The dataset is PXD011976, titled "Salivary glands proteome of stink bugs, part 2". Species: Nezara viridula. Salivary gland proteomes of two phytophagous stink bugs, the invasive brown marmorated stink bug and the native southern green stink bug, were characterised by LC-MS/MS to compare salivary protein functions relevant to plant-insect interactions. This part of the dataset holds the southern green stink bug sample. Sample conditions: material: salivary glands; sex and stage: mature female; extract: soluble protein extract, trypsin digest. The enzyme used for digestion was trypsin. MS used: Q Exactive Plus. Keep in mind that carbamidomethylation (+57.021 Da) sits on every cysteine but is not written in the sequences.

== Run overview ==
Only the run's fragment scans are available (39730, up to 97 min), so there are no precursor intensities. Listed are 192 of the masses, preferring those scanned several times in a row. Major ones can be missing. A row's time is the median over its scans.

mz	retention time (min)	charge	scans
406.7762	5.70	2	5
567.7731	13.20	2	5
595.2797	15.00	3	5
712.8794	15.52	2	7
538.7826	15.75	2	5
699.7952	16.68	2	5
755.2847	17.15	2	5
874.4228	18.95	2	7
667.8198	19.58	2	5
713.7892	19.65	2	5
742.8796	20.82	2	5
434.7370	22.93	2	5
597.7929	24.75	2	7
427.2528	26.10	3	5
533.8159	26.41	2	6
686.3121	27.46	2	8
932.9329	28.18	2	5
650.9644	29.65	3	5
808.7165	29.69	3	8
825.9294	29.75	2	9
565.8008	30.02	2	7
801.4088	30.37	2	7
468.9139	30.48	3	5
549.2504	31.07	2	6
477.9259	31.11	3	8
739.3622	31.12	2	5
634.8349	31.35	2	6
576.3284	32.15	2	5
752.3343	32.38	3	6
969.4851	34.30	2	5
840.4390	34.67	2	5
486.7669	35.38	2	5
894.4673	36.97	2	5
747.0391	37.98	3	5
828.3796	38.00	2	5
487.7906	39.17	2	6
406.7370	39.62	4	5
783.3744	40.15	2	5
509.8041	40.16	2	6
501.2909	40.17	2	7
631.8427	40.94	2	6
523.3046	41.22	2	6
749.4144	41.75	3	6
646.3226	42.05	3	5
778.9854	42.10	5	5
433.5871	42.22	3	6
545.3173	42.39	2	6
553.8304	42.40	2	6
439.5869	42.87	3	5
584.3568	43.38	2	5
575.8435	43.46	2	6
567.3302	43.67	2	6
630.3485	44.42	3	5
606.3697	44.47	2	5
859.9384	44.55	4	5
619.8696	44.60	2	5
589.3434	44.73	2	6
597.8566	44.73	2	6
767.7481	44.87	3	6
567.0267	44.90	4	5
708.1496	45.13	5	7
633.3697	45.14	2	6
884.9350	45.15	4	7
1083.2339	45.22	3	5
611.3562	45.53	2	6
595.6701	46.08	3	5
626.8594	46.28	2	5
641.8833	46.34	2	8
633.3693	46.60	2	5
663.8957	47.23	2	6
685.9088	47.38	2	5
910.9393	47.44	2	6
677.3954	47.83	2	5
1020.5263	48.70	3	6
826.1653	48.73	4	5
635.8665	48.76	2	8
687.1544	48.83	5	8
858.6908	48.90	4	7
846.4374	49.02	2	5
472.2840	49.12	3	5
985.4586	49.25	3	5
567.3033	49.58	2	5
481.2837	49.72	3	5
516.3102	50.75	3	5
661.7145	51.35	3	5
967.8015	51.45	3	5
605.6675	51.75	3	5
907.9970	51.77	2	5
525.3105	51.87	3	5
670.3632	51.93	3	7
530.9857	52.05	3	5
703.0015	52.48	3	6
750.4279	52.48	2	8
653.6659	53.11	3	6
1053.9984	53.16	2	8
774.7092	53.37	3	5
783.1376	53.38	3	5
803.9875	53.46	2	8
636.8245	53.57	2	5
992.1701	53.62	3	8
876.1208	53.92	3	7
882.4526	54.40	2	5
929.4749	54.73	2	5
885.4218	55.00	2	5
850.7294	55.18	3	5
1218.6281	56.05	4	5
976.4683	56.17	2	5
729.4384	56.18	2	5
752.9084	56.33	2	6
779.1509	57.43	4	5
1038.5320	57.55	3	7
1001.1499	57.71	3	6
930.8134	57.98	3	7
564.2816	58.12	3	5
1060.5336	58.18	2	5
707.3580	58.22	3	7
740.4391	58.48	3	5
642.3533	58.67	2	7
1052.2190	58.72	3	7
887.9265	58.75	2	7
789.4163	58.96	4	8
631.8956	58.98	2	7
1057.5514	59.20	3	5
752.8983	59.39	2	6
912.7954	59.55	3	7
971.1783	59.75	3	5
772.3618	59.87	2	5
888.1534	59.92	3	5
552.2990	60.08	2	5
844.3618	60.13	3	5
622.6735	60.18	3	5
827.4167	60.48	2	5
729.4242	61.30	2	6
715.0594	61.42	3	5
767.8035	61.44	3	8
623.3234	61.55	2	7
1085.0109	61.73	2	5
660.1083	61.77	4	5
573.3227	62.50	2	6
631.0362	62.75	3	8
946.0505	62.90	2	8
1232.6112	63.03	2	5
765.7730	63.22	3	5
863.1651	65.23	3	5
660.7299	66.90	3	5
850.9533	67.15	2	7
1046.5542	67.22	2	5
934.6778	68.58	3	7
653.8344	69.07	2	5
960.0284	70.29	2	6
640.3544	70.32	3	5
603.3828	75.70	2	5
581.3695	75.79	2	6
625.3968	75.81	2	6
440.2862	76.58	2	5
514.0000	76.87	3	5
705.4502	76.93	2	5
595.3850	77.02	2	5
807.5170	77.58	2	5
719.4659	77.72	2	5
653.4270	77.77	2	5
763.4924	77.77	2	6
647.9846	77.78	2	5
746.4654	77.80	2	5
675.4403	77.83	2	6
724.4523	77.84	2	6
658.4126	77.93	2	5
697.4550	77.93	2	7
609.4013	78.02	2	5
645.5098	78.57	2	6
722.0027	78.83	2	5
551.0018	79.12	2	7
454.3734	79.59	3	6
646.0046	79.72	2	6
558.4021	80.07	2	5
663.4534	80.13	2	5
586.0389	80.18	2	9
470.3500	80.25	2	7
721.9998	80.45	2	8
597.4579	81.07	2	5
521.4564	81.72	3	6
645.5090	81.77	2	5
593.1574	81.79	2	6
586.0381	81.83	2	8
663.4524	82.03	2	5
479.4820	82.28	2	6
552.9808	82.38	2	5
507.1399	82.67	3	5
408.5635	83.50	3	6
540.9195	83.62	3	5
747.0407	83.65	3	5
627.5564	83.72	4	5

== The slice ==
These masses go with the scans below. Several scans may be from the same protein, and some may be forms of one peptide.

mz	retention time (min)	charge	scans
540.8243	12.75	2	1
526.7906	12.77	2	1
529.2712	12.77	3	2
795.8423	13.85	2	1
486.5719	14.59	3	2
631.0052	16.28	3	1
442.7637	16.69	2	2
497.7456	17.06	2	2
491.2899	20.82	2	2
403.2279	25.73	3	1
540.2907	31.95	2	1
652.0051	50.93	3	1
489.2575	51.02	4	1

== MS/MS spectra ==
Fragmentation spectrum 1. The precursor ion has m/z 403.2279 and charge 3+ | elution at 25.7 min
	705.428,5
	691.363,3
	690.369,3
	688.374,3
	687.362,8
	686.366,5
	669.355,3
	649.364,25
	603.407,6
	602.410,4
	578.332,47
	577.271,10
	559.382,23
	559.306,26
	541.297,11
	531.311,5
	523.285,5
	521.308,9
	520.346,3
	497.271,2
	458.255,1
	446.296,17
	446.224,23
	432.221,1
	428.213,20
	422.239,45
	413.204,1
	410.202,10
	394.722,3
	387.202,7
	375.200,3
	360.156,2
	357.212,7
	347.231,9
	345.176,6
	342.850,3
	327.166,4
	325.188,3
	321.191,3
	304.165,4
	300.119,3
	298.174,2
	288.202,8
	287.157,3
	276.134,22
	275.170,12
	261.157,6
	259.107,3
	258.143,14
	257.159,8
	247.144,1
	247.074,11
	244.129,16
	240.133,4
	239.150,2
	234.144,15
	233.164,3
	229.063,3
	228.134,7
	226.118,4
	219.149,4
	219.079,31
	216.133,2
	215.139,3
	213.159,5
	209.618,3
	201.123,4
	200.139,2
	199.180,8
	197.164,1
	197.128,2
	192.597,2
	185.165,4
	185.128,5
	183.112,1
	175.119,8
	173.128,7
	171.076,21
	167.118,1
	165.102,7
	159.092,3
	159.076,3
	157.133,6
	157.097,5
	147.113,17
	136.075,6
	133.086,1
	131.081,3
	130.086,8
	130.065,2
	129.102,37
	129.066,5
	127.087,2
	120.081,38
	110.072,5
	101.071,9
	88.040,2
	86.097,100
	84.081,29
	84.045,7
Plausible peptides:
  KDTTLAGVFQK: confident
Peak identities: y1+ 147.11; y2+ 275.17; y3+ 422.24; y4+ 521.31; y4++ 261.16; y5+ 578.33; y6+ 649.36; y6++ 325.19; b2+ 244.13; b3+ 345.18; b4+ 446.22; b5+ 559.31; b7+ 687.36; y1-H2O+ 129.10; y1-NH3+ 130.09; y2-H2O+ 257.16; y2-NH3+ 258.14; b2-H2O+ 226.12; b3-H2O+ 327.17; b4-H2O+ 428.21; b5-H2O+ 541.30; b7-H2O+ 669.36; a2+ 216.13; a5+ 531.31; int. AG 129.07; int. GV 157.10; int. LA-CO 157.13; int. LA 185.13; int. TL-H2O 197.13; int. TL 215.14; int. VF-CO 219.15; int. AGV 228.13; int. VF 247.14; int. FQ 276.13; int. GVF 304.17; int. VFQ 375.20; int. GVFQ 432.22; imm. Q-NH3 84.05; imm. K-NH3 84.08; imm. L/I 86.10; imm. D 88.04; imm. Q 101.07; imm. F 120.08

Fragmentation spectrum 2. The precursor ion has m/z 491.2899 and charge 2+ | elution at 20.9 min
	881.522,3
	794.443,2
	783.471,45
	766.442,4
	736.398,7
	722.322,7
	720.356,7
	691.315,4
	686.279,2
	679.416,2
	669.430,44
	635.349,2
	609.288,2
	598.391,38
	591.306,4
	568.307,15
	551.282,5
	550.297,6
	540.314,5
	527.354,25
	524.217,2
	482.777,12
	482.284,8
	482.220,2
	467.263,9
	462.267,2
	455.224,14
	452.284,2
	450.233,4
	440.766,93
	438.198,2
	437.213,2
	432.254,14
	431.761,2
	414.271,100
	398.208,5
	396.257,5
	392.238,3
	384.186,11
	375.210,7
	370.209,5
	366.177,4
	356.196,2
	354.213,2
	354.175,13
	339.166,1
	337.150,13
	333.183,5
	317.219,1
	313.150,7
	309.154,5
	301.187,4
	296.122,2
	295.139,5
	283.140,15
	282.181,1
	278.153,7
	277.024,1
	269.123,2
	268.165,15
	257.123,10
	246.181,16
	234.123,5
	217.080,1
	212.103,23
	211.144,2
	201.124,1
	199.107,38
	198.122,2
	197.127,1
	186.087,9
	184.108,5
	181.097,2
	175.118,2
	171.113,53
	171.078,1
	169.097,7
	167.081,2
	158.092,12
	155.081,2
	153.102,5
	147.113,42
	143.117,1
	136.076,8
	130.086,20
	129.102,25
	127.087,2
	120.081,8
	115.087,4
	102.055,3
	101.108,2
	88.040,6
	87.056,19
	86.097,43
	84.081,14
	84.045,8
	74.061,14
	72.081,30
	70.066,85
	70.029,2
Plausible peptides:
  TPNAAIPAVK: confident
Peak identities: y1+ 147.11; y2+ 246.18; y3+ 317.22; y4+ 414.27; y5+ 527.35; y6+ 598.39; y7+ 669.43; y8+ 783.47; y8++ 392.24; y9++ 440.77; b2+ 199.11; b3+ 313.15; b4+ 384.19; b5+ 455.22; b6+ 568.31; b8+ 736.40; y1-H2O+ 129.10; y1-NH3+ 130.09; y4-H2O+ 396.26; y8-NH3+ 766.44; y9-NH3++ 432.25; b2-H2O+ 181.10; b3-H2O+ 295.14; b3-NH3+ 296.12; b4-H2O+ 366.18; b5-H2O+ 437.21; b5-NH3+ 438.20; b6-H2O+ 550.30; b6-NH3+ 551.28; a1+ 74.06; a2+ 171.11; a6+ 540.31; parent-H2O++ 482.28; parent-NH3++ 482.78; int. NA-CO 158.09; int. PA 169.10; int. PN-CO 184.11; int. NA 186.09; int. IP 211.14; int. PN 212.10; int. NAA 257.12; int. PAV 268.17; int. AIP 282.18; int. PNA 283.14; int. PNAA 354.18; int. NAAI 370.21; int. PNAAI 467.26; imm. P 70.07; imm. V 72.08; imm. K-NH3 84.08; imm. L/I 86.10; imm. N 87.06; imm. K 101.11

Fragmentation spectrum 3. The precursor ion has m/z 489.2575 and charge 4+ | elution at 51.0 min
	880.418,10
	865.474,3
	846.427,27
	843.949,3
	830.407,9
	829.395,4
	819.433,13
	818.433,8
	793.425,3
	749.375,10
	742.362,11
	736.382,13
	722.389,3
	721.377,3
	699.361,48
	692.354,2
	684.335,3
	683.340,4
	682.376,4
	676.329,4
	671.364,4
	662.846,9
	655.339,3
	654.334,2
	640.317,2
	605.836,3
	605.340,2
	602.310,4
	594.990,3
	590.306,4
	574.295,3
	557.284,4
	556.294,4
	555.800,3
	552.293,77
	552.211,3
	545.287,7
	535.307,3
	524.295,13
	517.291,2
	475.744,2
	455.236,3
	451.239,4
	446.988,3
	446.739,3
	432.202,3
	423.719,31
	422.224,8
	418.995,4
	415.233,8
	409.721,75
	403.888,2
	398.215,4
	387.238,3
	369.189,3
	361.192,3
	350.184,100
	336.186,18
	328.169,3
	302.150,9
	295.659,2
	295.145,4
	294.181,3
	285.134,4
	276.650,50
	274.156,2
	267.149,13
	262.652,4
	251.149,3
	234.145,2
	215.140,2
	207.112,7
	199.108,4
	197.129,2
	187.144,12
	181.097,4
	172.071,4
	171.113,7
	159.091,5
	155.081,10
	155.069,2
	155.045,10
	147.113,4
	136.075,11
Plausible peptides:
  GNPTIFDVYKHFLSTSK: probable
Peak identities: y1+ 147.11; y2+ 234.15; y4+ 422.22; y5+ 535.31; y6+ 682.38; y7+ 819.43; y9++ 555.80; y10++ 605.34; y10+++ 403.89; y11++ 662.85; y12++ 736.38; y15+++ 594.99; b2+ 172.07; b15+++ 574.30; y3-H2O++ 159.09; y5-H2O+ 517.29; y11-NH3++ 654.33; b2-NH3+ 155.05; imm. Y 136.08; y10++ isotope 605.84

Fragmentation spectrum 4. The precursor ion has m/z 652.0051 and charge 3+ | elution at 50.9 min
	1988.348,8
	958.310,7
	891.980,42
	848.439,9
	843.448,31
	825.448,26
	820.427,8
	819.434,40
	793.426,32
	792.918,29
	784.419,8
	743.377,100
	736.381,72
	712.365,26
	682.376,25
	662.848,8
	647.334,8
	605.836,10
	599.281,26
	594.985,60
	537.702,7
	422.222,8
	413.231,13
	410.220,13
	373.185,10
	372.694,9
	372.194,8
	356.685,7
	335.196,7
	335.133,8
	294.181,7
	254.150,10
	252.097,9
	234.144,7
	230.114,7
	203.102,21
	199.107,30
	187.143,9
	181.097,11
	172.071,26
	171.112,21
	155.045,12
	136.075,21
Same neutral mass as scan 3, in a different charge state and at about the same time. Shared peaks include that scan's b2+, y2+, y4+, y6+, y7+, y11++, y12++ and y15+++.
Plausible peptides:
  GNPTIFDVYKHFLSTSK: confident
Peak identities: y2+ 234.14; y3+ 335.20; y4+ 422.22; y6+ 682.38; y7+ 819.43; y7++ 410.22; y11++ 662.85; y12++ 736.38; y13++ 792.92; y14++ 843.45; y15++ 891.98; y15+++ 594.99; b2+ 172.07; y4-NH3++ 203.10; b2-NH3+ 155.05; b3-NH3+ 252.10; int. PT-CO 171.11; int. PT-H2O 181.10; int. PT 199.11; int. KHF 413.23; imm. Y 136.08; y13++ isotope 793.43

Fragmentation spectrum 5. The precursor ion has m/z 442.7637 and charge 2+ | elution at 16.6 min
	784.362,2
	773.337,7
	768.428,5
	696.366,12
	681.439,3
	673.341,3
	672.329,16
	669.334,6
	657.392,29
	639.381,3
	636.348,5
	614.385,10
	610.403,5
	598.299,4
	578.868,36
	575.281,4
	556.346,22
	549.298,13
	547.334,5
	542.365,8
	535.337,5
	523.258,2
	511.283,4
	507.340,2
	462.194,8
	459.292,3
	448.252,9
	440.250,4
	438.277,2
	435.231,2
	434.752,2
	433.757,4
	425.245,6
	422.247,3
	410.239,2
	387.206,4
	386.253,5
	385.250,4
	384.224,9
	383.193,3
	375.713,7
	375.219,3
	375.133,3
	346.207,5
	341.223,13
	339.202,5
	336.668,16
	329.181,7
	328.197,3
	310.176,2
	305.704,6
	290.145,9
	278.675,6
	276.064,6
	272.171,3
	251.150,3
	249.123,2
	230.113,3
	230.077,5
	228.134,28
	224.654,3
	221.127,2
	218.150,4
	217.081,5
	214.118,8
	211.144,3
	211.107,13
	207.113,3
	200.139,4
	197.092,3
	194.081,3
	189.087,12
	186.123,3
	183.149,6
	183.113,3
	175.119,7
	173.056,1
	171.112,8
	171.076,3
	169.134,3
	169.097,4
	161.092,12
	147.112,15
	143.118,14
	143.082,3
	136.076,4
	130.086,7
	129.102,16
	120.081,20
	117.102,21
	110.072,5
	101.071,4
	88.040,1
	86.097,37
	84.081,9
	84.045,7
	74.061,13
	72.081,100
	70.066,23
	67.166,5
Plausible peptides:
  VQTPLQAK: confident
Peak identities: y1+ 147.11; y2+ 218.15; y3+ 346.21; y4+ 459.29; y5+ 556.35; y5++ 278.68; y6+ 657.39; b2+ 228.13; b3+ 329.18; y1-H2O+ 129.10; y1-NH3+ 130.09; y3-H2O+ 328.20; y6-H2O+ 639.38; y7-NH3+ 768.43; y7-H2O++ 384.22; b2-NH3+ 211.11; a2+ 200.14; parent-H2O++ 433.76; int. PLQ 339.20; int. PLQA 410.24; int. QTPL 440.25; imm. P 70.07; imm. V 72.08; imm. T 74.06; imm. Q-NH3 84.05; imm. K-NH3 84.08; imm. L/I 86.10; imm. Q 101.07

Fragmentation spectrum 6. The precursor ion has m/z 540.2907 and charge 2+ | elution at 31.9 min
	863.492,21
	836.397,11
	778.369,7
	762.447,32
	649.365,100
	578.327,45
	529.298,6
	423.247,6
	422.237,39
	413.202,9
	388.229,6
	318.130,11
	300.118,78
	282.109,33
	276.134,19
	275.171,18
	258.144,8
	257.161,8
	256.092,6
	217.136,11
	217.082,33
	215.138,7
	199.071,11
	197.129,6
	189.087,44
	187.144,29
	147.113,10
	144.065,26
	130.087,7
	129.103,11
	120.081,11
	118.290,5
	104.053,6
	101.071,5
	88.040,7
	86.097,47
Relative to scan 1, the neutral mass is about 128.10 Da lighter. Recurring here: that scan's y1+, y2+, y3+, y5+ and y6+. Moved by the same mass: scan 1's b3+ to 217.08 (b2+ here), b4+ to 318.13 (b3+ here).
Plausible peptides:
  DTTLAGVFQK: confident
Peak identities: y1+ 147.11; y2+ 275.17; y3+ 422.24; y5+ 578.33; y6+ 649.37; y7+ 762.45; y8+ 863.49; b2+ 217.08; b3+ 318.13; y1-H2O+ 129.10; y1-NH3+ 130.09; y2-H2O+ 257.16; y2-NH3+ 258.14; y8-H2O++ 423.25; b2-H2O+ 199.07; b3-H2O+ 300.12; b4-H2O+ 413.20; a1+ 88.04; a2+ 189.09; int. TL-CO 187.14; int. TL-H2O 197.13; int. TL 215.14; int. FQ 276.13; imm. L/I 86.10; imm. Q 101.07; imm. F 120.08

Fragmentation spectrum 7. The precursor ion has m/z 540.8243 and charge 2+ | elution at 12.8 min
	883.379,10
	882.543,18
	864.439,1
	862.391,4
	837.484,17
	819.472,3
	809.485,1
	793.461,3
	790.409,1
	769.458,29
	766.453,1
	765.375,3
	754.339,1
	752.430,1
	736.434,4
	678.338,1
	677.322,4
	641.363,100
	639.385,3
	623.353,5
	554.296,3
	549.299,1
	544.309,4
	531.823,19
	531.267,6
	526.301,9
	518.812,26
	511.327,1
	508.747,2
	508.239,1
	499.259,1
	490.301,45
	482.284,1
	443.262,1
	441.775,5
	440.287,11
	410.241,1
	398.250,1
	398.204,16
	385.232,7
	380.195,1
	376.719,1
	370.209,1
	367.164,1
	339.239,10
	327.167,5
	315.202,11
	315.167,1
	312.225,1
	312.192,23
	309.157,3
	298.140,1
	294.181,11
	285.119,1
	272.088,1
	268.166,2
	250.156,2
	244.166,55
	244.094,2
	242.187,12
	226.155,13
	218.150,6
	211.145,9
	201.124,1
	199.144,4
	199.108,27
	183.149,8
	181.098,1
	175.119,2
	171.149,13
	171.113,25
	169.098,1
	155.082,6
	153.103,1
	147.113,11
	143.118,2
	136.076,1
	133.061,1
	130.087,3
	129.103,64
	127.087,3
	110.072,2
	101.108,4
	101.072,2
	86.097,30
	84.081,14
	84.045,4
Plausible peptides:
  TPLKPTQAPK: confident
Peak identities: y1+ 147.11; y2+ 244.17; y3+ 315.20; y4+ 443.26; y5+ 544.31; y6+ 641.36; y7+ 769.46; y7++ 385.23; y8+ 882.54; y8++ 441.78; y9++ 490.30; b2+ 199.11; b3+ 312.19; b4+ 440.29; b7+ 766.45; b8+ 837.48; y1-H2O+ 129.10; y1-NH3+ 130.09; y2-H2O+ 226.16; y5-H2O+ 526.30; y6-H2O+ 623.35; y7-NH3+ 752.43; y7-NH3++ 376.72; b2-H2O+ 181.10; b3-H2O+ 294.18; b8-H2O+ 819.47; b8-H2O++ 410.24; a2+ 171.11; a8+ 809.49; parent-H2O++ 531.82; int. AP 169.10; int. PL-CO 183.15; int. PL 211.15; int. LK 242.19; int. PTQ-H2O 309.16; int. PTQ 327.17; int. PLK 339.24; int. PTQA 398.20; imm. Q-NH3 84.05; imm. K-NH3 84.08; imm. L/I 86.10; imm. Q 101.07; imm. K 101.11

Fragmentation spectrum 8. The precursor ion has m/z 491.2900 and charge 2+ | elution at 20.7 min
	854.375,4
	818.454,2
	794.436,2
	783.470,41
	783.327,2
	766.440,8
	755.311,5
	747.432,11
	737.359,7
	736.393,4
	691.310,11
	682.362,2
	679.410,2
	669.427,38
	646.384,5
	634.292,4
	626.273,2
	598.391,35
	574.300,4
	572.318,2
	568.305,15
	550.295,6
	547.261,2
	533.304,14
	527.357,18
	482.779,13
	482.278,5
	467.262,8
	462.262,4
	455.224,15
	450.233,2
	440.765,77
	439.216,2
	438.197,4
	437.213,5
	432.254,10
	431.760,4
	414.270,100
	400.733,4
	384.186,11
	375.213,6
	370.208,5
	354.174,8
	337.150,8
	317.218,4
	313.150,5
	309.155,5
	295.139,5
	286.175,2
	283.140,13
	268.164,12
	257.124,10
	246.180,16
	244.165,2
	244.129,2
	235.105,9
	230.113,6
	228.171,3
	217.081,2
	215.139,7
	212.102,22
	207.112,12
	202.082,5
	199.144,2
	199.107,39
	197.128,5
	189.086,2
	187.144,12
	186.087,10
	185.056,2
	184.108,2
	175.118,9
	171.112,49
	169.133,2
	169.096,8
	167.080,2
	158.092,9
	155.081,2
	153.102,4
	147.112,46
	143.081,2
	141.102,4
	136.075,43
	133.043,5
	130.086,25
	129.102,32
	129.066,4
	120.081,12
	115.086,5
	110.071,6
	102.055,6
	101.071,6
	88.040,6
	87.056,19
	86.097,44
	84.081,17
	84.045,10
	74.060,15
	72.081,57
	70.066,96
The same precursor as scan 2 and at about the same time. Recurring here: that scan's y2+, y3+, y4+, y5+, y6+, y7+, y8+ and y9++.
Plausible peptides:
  TPNAAIPAVK: confident
Peak identities: y1+ 147.11; y2+ 246.18; y3+ 317.22; y4+ 414.27; y5+ 527.36; y6+ 598.39; y7+ 669.43; y8+ 783.47; y9++ 440.77; b2+ 199.11; b3+ 313.15; b4+ 384.19; b5+ 455.22; b6+ 568.31; b8+ 736.39; y1-H2O+ 129.10; y1-NH3+ 130.09; y2-H2O+ 228.17; y8-NH3+ 766.44; y9-NH3++ 432.25; b3-H2O+ 295.14; b5-H2O+ 437.21; b5-NH3+ 438.20; b6-H2O+ 550.30; a1+ 74.06; a2+ 171.11; parent-NH3++ 482.78; int. AA-CO 115.09; int. PA-CO 141.10; int. AA 143.08; int. NA-CO 158.09; int. PA 169.10; int. PN-CO 184.11; int. NA 186.09; int. PN 212.10; int. NAA 257.12; int. PAV 268.16; int. PNA 283.14; int. PNAA 354.17; int. NAAI 370.21; int. PNAAI 467.26; imm. P 70.07; imm. V 72.08; imm. K-NH3 84.08; imm. L/I 86.10; imm. N 87.06

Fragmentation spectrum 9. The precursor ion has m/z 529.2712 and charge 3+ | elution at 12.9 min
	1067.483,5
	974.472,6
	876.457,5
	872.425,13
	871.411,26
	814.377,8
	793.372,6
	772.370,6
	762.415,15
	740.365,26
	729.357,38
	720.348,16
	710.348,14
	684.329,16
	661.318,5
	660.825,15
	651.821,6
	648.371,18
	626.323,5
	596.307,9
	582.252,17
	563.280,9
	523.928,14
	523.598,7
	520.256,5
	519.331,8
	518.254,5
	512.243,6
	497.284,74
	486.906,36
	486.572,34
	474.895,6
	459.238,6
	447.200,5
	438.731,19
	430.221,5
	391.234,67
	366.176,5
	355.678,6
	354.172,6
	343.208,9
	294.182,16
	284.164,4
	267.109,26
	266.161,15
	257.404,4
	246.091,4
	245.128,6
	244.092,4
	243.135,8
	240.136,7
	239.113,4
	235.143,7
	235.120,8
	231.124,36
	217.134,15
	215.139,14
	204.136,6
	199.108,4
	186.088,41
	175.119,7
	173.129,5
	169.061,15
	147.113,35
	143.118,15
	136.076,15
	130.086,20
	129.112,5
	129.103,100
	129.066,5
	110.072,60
Plausible peptides:
  KHESLDNNEKPFK: confident
Peak identities: y1+ 147.11; y2+ 294.18; y3+ 391.23; y4+ 519.33; y5+ 648.37; y6+ 762.42; y7+ 876.46; y7++ 438.73; y10++ 596.31; y11++ 660.83; y12++ 729.36; y12+++ 486.57; b2+ 266.16; b6+ 710.35; b6++ 355.68; b9+ 1067.48; b12++ 720.35; y1-H2O+ 129.10; y1-NH3+ 130.09; y7-NH3++ 430.22; y8-NH3+ 974.47; y11-H2O++ 651.82; parent-NH3+++ 523.60; imm. H 110.07; y12+++ isotope 486.91

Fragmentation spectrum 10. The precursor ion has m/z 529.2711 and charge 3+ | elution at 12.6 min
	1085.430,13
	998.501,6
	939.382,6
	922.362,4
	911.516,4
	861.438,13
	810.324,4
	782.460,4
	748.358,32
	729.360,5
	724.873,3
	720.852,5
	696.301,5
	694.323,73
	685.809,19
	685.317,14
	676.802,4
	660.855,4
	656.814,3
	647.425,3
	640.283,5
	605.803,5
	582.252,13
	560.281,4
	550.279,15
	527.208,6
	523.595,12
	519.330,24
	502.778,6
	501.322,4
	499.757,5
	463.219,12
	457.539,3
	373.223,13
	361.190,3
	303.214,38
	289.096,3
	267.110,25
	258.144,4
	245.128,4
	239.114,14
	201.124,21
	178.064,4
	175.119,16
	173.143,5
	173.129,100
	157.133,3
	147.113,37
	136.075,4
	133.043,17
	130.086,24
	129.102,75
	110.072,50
Plausible peptides:
  HESLDNNEKPFKK: confident
Peak identities: y1+ 147.11; y4+ 519.33; y5+ 647.43; y8++ 502.78; y12++ 724.87; b2+ 267.11; b5+ 582.25; b6+ 696.30; b8+ 939.38; y1-H2O+ 129.10; y1-NH3+ 130.09; y4-H2O+ 501.32; b8-NH3+ 922.36; a2+ 239.11; parent-NH3+++ 523.60; int. KPF 373.22; imm. H 110.07

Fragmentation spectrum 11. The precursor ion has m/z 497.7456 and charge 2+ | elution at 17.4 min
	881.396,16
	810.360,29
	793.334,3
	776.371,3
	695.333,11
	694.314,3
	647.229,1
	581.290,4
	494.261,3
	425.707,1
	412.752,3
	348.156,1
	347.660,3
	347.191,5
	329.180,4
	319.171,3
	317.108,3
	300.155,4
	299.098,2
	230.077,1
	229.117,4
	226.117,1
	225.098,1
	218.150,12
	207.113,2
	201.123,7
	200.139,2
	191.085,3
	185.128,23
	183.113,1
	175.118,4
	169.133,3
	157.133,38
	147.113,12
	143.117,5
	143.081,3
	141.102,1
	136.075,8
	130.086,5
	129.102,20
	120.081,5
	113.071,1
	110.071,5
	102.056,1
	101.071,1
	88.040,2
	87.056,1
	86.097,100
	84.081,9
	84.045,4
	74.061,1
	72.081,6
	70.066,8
Plausible peptides:
  LADNSFEAK: confident
Peak identities: y1+ 147.11; y2+ 218.15; y3+ 347.19; y4+ 494.26; y5+ 581.29; y6+ 695.33; y7+ 810.36; y8+ 881.40; b2+ 185.13; b3+ 300.16; y1-H2O+ 129.10; y1-NH3+ 130.09; y2-H2O+ 200.14; y2-NH3+ 201.12; y3-H2O+ 329.18; y7-NH3+ 793.33; a2+ 157.13; int. DN 230.08; int. DNS-H2O 299.10; int. DNS 317.11; int. FEA 348.16; imm. E-H2O 84.05; imm. K-NH3 84.08; imm. L/I 86.10; imm. N 87.06; imm. D 88.04; imm. E 102.06; imm. F 120.08

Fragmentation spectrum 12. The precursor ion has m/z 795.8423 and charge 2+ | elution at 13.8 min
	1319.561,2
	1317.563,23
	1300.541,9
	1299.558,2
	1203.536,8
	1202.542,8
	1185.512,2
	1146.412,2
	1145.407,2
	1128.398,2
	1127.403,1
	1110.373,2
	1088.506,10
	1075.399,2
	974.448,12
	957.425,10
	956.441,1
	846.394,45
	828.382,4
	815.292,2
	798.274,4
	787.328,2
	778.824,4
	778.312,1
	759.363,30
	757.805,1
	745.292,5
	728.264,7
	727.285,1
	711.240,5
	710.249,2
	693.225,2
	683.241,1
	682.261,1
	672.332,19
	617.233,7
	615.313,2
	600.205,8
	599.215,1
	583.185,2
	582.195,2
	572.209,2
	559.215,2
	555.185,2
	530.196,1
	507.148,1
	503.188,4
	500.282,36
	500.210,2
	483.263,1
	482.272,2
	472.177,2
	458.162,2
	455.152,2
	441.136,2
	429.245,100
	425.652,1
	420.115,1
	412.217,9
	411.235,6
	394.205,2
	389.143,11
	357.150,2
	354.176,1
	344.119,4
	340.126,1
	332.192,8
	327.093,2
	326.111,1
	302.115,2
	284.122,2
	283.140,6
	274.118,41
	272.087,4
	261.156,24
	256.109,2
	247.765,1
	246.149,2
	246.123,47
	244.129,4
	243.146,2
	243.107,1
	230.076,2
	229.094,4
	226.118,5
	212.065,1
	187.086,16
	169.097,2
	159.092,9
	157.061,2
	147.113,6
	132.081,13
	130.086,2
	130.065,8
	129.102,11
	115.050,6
Plausible peptides:
  SWDNNQSSGDAPANK: confident
Peak identities: y1+ 147.11; y2+ 261.16; y3+ 332.19; y4+ 429.25; y5+ 500.28; y6+ 615.31; y7+ 672.33; y8+ 759.36; y9+ 846.39; y10+ 974.45; y12+ 1202.54; y13+ 1317.56; b2+ 274.12; b3+ 389.14; b4+ 503.19; b5+ 617.23; b6+ 745.29; y1-H2O+ 129.10; y1-NH3+ 130.09; y2-H2O+ 243.15; y2-NH3+ 244.13; y4-H2O+ 411.24; y4-NH3+ 412.22; y9-H2O+ 828.38; y10-H2O+ 956.44; y10-NH3+ 957.43; y12-NH3+ 1185.51; y13-H2O+ 1299.56; y13-NH3+ 1300.54; b2-H2O+ 256.11; b5-H2O+ 599.22; b5-NH3+ 600.21; b6-H2O+ 727.29; b6-NH3+ 728.26; b7-NH3+ 815.29; b11-NH3+ 1145.41; a2+ 246.12; parent-NH3++ 787.33; int. AP 169.10; int. NN 229.09; int. DN 230.08; int. NQ 243.11; int. PAN 283.14; int. DAP 284.12; int. WD 302.12; int. DNN 344.12; int. APAN 354.18; int. NNQ 357.15; int. DNNQ 472.18; int. WDNN 530.20; imm. W 159.09; b11-NH3+ isotope 1146.41; y12+ isotope 1203.54

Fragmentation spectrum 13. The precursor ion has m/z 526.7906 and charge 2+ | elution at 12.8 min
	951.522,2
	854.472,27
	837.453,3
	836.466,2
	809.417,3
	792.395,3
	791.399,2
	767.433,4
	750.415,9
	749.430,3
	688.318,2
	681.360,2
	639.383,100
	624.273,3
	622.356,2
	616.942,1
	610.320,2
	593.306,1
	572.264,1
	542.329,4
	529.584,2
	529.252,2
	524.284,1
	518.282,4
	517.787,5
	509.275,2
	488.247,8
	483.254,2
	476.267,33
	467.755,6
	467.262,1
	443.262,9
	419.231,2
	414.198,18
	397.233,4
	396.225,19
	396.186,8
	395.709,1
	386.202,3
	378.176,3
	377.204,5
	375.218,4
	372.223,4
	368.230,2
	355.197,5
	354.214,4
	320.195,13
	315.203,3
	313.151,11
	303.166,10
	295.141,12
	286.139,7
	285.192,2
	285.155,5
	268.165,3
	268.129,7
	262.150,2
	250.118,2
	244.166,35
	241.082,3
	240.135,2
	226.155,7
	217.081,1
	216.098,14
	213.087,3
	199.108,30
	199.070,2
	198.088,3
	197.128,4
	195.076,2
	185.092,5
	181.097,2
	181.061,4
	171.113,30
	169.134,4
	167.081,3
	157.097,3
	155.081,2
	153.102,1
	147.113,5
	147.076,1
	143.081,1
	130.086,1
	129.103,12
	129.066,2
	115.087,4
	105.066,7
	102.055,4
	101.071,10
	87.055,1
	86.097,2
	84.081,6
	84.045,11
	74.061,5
Plausible peptides:
  TPSQPVAQPK: confident
Peak identities: y1+ 147.11; y2+ 244.17; y3+ 372.22; y4+ 443.26; y5+ 542.33; y6+ 639.38; y6++ 320.20; y8+ 854.47; y9+ 951.52; y9++ 476.27; b2+ 199.11; b3+ 286.14; b4+ 414.20; b6+ 610.32; b7+ 681.36; b8+ 809.42; y1-H2O+ 129.10; y1-NH3+ 130.09; y2-H2O+ 226.16; y3-H2O+ 354.21; y3-NH3+ 355.20; y6-NH3+ 622.36; y7-NH3+ 750.42; y8-H2O+ 836.47; y8-NH3+ 837.45; y8-NH3++ 419.23; y9-H2O++ 467.26; y9-NH3++ 467.76; b2-H2O+ 181.10; b3-H2O+ 268.13; b4-H2O+ 396.19; b8-H2O+ 791.40; b8-NH3+ 792.40; a1+ 74.06; a2+ 171.11; a4+ 386.20; parent-H2O++ 517.79; parent-NH3++ 518.28; int. PS-CO 157.10; int. PS-H2O 167.08; int. PV-CO 169.13; int. PS 185.09; int. PV 197.13; int. SQ-H2O 198.09; int. SQ 216.10; int. PVA 268.17; int. PSQ-H2O 295.14; int. PSQ 313.15; int. QPVA 396.23; int. PSQPV 509.28; imm. Q-NH3 84.05; imm. K-NH3 84.08; imm. Q 101.07

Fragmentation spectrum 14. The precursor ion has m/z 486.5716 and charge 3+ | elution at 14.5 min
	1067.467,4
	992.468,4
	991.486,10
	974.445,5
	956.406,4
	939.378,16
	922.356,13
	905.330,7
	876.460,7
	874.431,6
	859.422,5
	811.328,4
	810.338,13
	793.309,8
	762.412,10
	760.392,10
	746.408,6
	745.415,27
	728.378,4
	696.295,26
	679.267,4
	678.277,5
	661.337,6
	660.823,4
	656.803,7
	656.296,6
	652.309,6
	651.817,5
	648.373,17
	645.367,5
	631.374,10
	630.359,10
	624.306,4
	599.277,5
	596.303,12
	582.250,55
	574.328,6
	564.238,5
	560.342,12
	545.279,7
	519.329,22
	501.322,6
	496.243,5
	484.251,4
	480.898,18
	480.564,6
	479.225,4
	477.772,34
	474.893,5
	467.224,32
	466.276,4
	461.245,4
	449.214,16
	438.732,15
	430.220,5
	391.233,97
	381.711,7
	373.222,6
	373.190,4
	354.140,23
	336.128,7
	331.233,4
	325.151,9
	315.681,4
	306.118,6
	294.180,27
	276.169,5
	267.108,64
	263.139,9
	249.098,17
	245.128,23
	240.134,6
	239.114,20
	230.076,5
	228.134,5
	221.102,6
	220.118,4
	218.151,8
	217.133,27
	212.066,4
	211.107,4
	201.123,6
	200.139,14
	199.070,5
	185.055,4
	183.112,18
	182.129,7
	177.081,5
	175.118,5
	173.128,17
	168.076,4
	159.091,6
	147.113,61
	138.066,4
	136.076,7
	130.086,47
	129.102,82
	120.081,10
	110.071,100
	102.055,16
Against scan 10, the neutral mass is about 128.10 Da lighter. The peaks in common include scan 10's b2+, b5+, b6+, b8+ and y1+. Shifted by that mass, divided by the ion's charge: that scan's y4+ to 391.23 (y3+ here), y5+ to 519.33 (y4+ here), y8++ to 438.73 (y7++ here), y12++ to 660.82 (y11++ here).
Plausible peptides:
  HESLDNNEKPFK: confident
Peak identities: y1+ 147.11; y2+ 294.18; y3+ 391.23; y4+ 519.33; y5+ 648.37; y6+ 762.41; y6++ 381.71; y7+ 876.46; y7++ 438.73; y8+ 991.49; y8++ 496.24; y10++ 596.30; y11++ 660.82; b2+ 267.11; b3+ 354.14; b4+ 467.22; b5+ 582.25; b6+ 696.30; b7+ 810.34; b8+ 939.38; b9+ 1067.47; b11++ 656.30; y1-H2O+ 129.10; y1-NH3+ 130.09; y2-H2O+ 276.17; y3-H2O+ 373.22; y5-H2O+ 630.36; y5-H2O++ 315.68; y7-NH3+ 859.42; y7-NH3++ 430.22; y8-NH3+ 974.45; y11-H2O++ 651.82; y11-NH3++ 652.31; b2-H2O+ 249.10; b3-H2O+ 336.13; b4-H2O+ 449.21; b5-H2O+ 564.24; b6-H2O+ 678.28; b6-NH3+ 679.27; b7-NH3+ 793.31; b8-NH3+ 922.36; a2+ 239.11; parent-H2O+++ 480.56; parent-NH3+++ 480.90; int. SL-CO 173.13; int. SL-H2O 183.11; int. SL 201.12; int. PF-CO 217.13; int. DN 230.08; int. PF 245.13; imm. E 102.06; imm. H 110.07; imm. F 120.08; b11++ isotope 656.80
Probably mixed in: VNDALNATR [z=2] - y1+ 175.12; y4+ 461.25; y5+ 574.33; y6+ 645.37; y7+ 760.39; y8+ 874.43

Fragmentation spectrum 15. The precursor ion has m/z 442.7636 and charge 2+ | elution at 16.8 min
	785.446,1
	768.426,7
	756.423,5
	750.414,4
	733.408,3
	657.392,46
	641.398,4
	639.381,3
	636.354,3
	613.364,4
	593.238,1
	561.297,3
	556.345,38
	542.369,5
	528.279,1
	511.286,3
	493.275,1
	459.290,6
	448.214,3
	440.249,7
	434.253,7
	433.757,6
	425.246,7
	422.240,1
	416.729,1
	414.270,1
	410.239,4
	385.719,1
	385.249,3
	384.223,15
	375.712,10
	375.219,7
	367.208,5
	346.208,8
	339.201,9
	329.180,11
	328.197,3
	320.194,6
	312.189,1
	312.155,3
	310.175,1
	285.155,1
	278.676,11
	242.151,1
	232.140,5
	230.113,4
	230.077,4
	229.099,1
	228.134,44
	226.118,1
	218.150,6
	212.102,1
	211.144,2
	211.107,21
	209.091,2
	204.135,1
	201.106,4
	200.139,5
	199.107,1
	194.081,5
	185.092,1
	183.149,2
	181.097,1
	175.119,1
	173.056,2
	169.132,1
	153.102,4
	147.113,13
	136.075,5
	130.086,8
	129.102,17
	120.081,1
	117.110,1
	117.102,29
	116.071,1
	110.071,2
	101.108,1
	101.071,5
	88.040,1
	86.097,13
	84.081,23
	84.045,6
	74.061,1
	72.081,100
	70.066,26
Same precursor as scan 5 and at about the same time. Recurring here: that scan's b3+, y1+, y2+, y3+, y4+, y5+, y5++ and y6+.
Plausible peptides:
  VQTPLQAK: confident
Peak identities: y1+ 147.11; y2+ 218.15; y3+ 346.21; y4+ 459.29; y5+ 556.35; y5++ 278.68; y6+ 657.39; y7+ 785.45; b2+ 228.13; b3+ 329.18; y1-H2O+ 129.10; y1-NH3+ 130.09; y3-H2O+ 328.20; y6-H2O+ 639.38; y6-H2O++ 320.19; y7-NH3+ 768.43; y7-H2O++ 384.22; b2-NH3+ 211.11; b3-NH3+ 312.16; a2+ 200.14; parent-H2O++ 433.76; parent-NH3++ 434.25; int. TP-H2O 181.10; int. PL-CO 183.15; int. TP 199.11; int. PL 211.14; int. QT-H2O 212.10; int. QT 230.11; int. LQ 242.15; int. TPL 312.19; int. PLQ 339.20; int. PLQA 410.24; int. QTPL 440.25; imm. P 70.07; imm. V 72.08; imm. T 74.06; imm. Q-NH3 84.05; imm. K-NH3 84.08; imm. L/I 86.10; imm. Q 101.07; imm. K 101.11

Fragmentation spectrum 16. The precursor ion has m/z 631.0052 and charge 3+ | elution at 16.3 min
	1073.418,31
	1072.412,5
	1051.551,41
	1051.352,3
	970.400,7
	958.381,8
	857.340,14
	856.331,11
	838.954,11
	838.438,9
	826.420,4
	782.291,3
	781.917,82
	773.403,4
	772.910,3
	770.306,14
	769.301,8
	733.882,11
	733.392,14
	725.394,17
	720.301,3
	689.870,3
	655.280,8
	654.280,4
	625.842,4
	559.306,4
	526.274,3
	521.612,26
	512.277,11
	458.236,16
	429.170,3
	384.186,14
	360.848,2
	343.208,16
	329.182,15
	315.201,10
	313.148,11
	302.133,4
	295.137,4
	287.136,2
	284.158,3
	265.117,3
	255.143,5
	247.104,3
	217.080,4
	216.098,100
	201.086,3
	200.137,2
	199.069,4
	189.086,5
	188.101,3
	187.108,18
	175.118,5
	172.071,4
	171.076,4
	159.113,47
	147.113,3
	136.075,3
Plausible peptides:
  TNLPSQAKPQTPAQNPAK: confident
Peak identities: y1+ 147.11; y3+ 315.20; y7+ 725.39; y10+ 1051.55; y10++ 526.27; y12++ 625.84; y13++ 689.87; y14++ 733.39; y15++ 781.92; y15+++ 521.61; y16+++ 559.31; b2+ 216.10; b3+ 329.18; y2-H2O+ 200.14; y15-H2O++ 772.91; y15-NH3++ 773.40; b2-NH3+ 199.07; a2+ 188.10; int. SQA 287.14; int. PSQ-H2O 295.14; int. PSQ 313.15; int. PSQA 384.19

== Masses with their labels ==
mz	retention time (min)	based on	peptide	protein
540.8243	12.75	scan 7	TPLKPTQAPK	Uncharacterized protein (A0A9P0HGU5)
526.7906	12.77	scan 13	TPSQPVAQPK	Uncharacterized protein (A0A9P0HGU5)
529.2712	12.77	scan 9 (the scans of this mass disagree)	KHESLDNNEKPFK	Uncharacterized protein (A0A9P0HGU5)
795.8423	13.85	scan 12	SWDNNQSSGDAPANK	Uncharacterized protein (A0A9P0HGU5)
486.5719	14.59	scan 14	HESLDNNEKPFK	Uncharacterized protein (A0A9P0HGU5)
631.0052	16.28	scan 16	TNLPSQAKPQTPAQNPAK	Uncharacterized protein (A0A9P0HGU5)
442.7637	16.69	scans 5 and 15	VQTPLQAK	Uncharacterized protein (A0A9P0HGU5)
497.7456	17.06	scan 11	LADNSFEAK	Uncharacterized protein (A0A9P0HGU5)
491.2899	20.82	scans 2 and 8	TPNAAIPAVK	Uncharacterized protein (A0A9P0HGU5)
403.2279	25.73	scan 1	KDTTLAGVFQK	Uncharacterized protein (A0A9P0HGU5)
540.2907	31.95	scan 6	DTTLAGVFQK	Uncharacterized protein (A0A9P0HGU5)
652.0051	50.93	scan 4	GNPTIFDVYKHFLSTSK	Uncharacterized protein (A0A9P0HGU5)
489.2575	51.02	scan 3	GNPTIFDVYKHFLSTSK	Uncharacterized protein (A0A9P0HGU5)

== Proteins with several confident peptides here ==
- Scans 1, 2, 3, 4, 5, 6, 7, 8, 9, 10, 11, 12, 13, 14, 15 and 16: 13 peptides of Uncharacterized protein (NEZAVI_LOCUS11107, A0A9P0HGU5). These scans cover residues 20-30, 40-56, 126-135, 175-184, 253-270, 316-323, 406-415, 587-600, 645-653 and 782-796 of its 802 residues.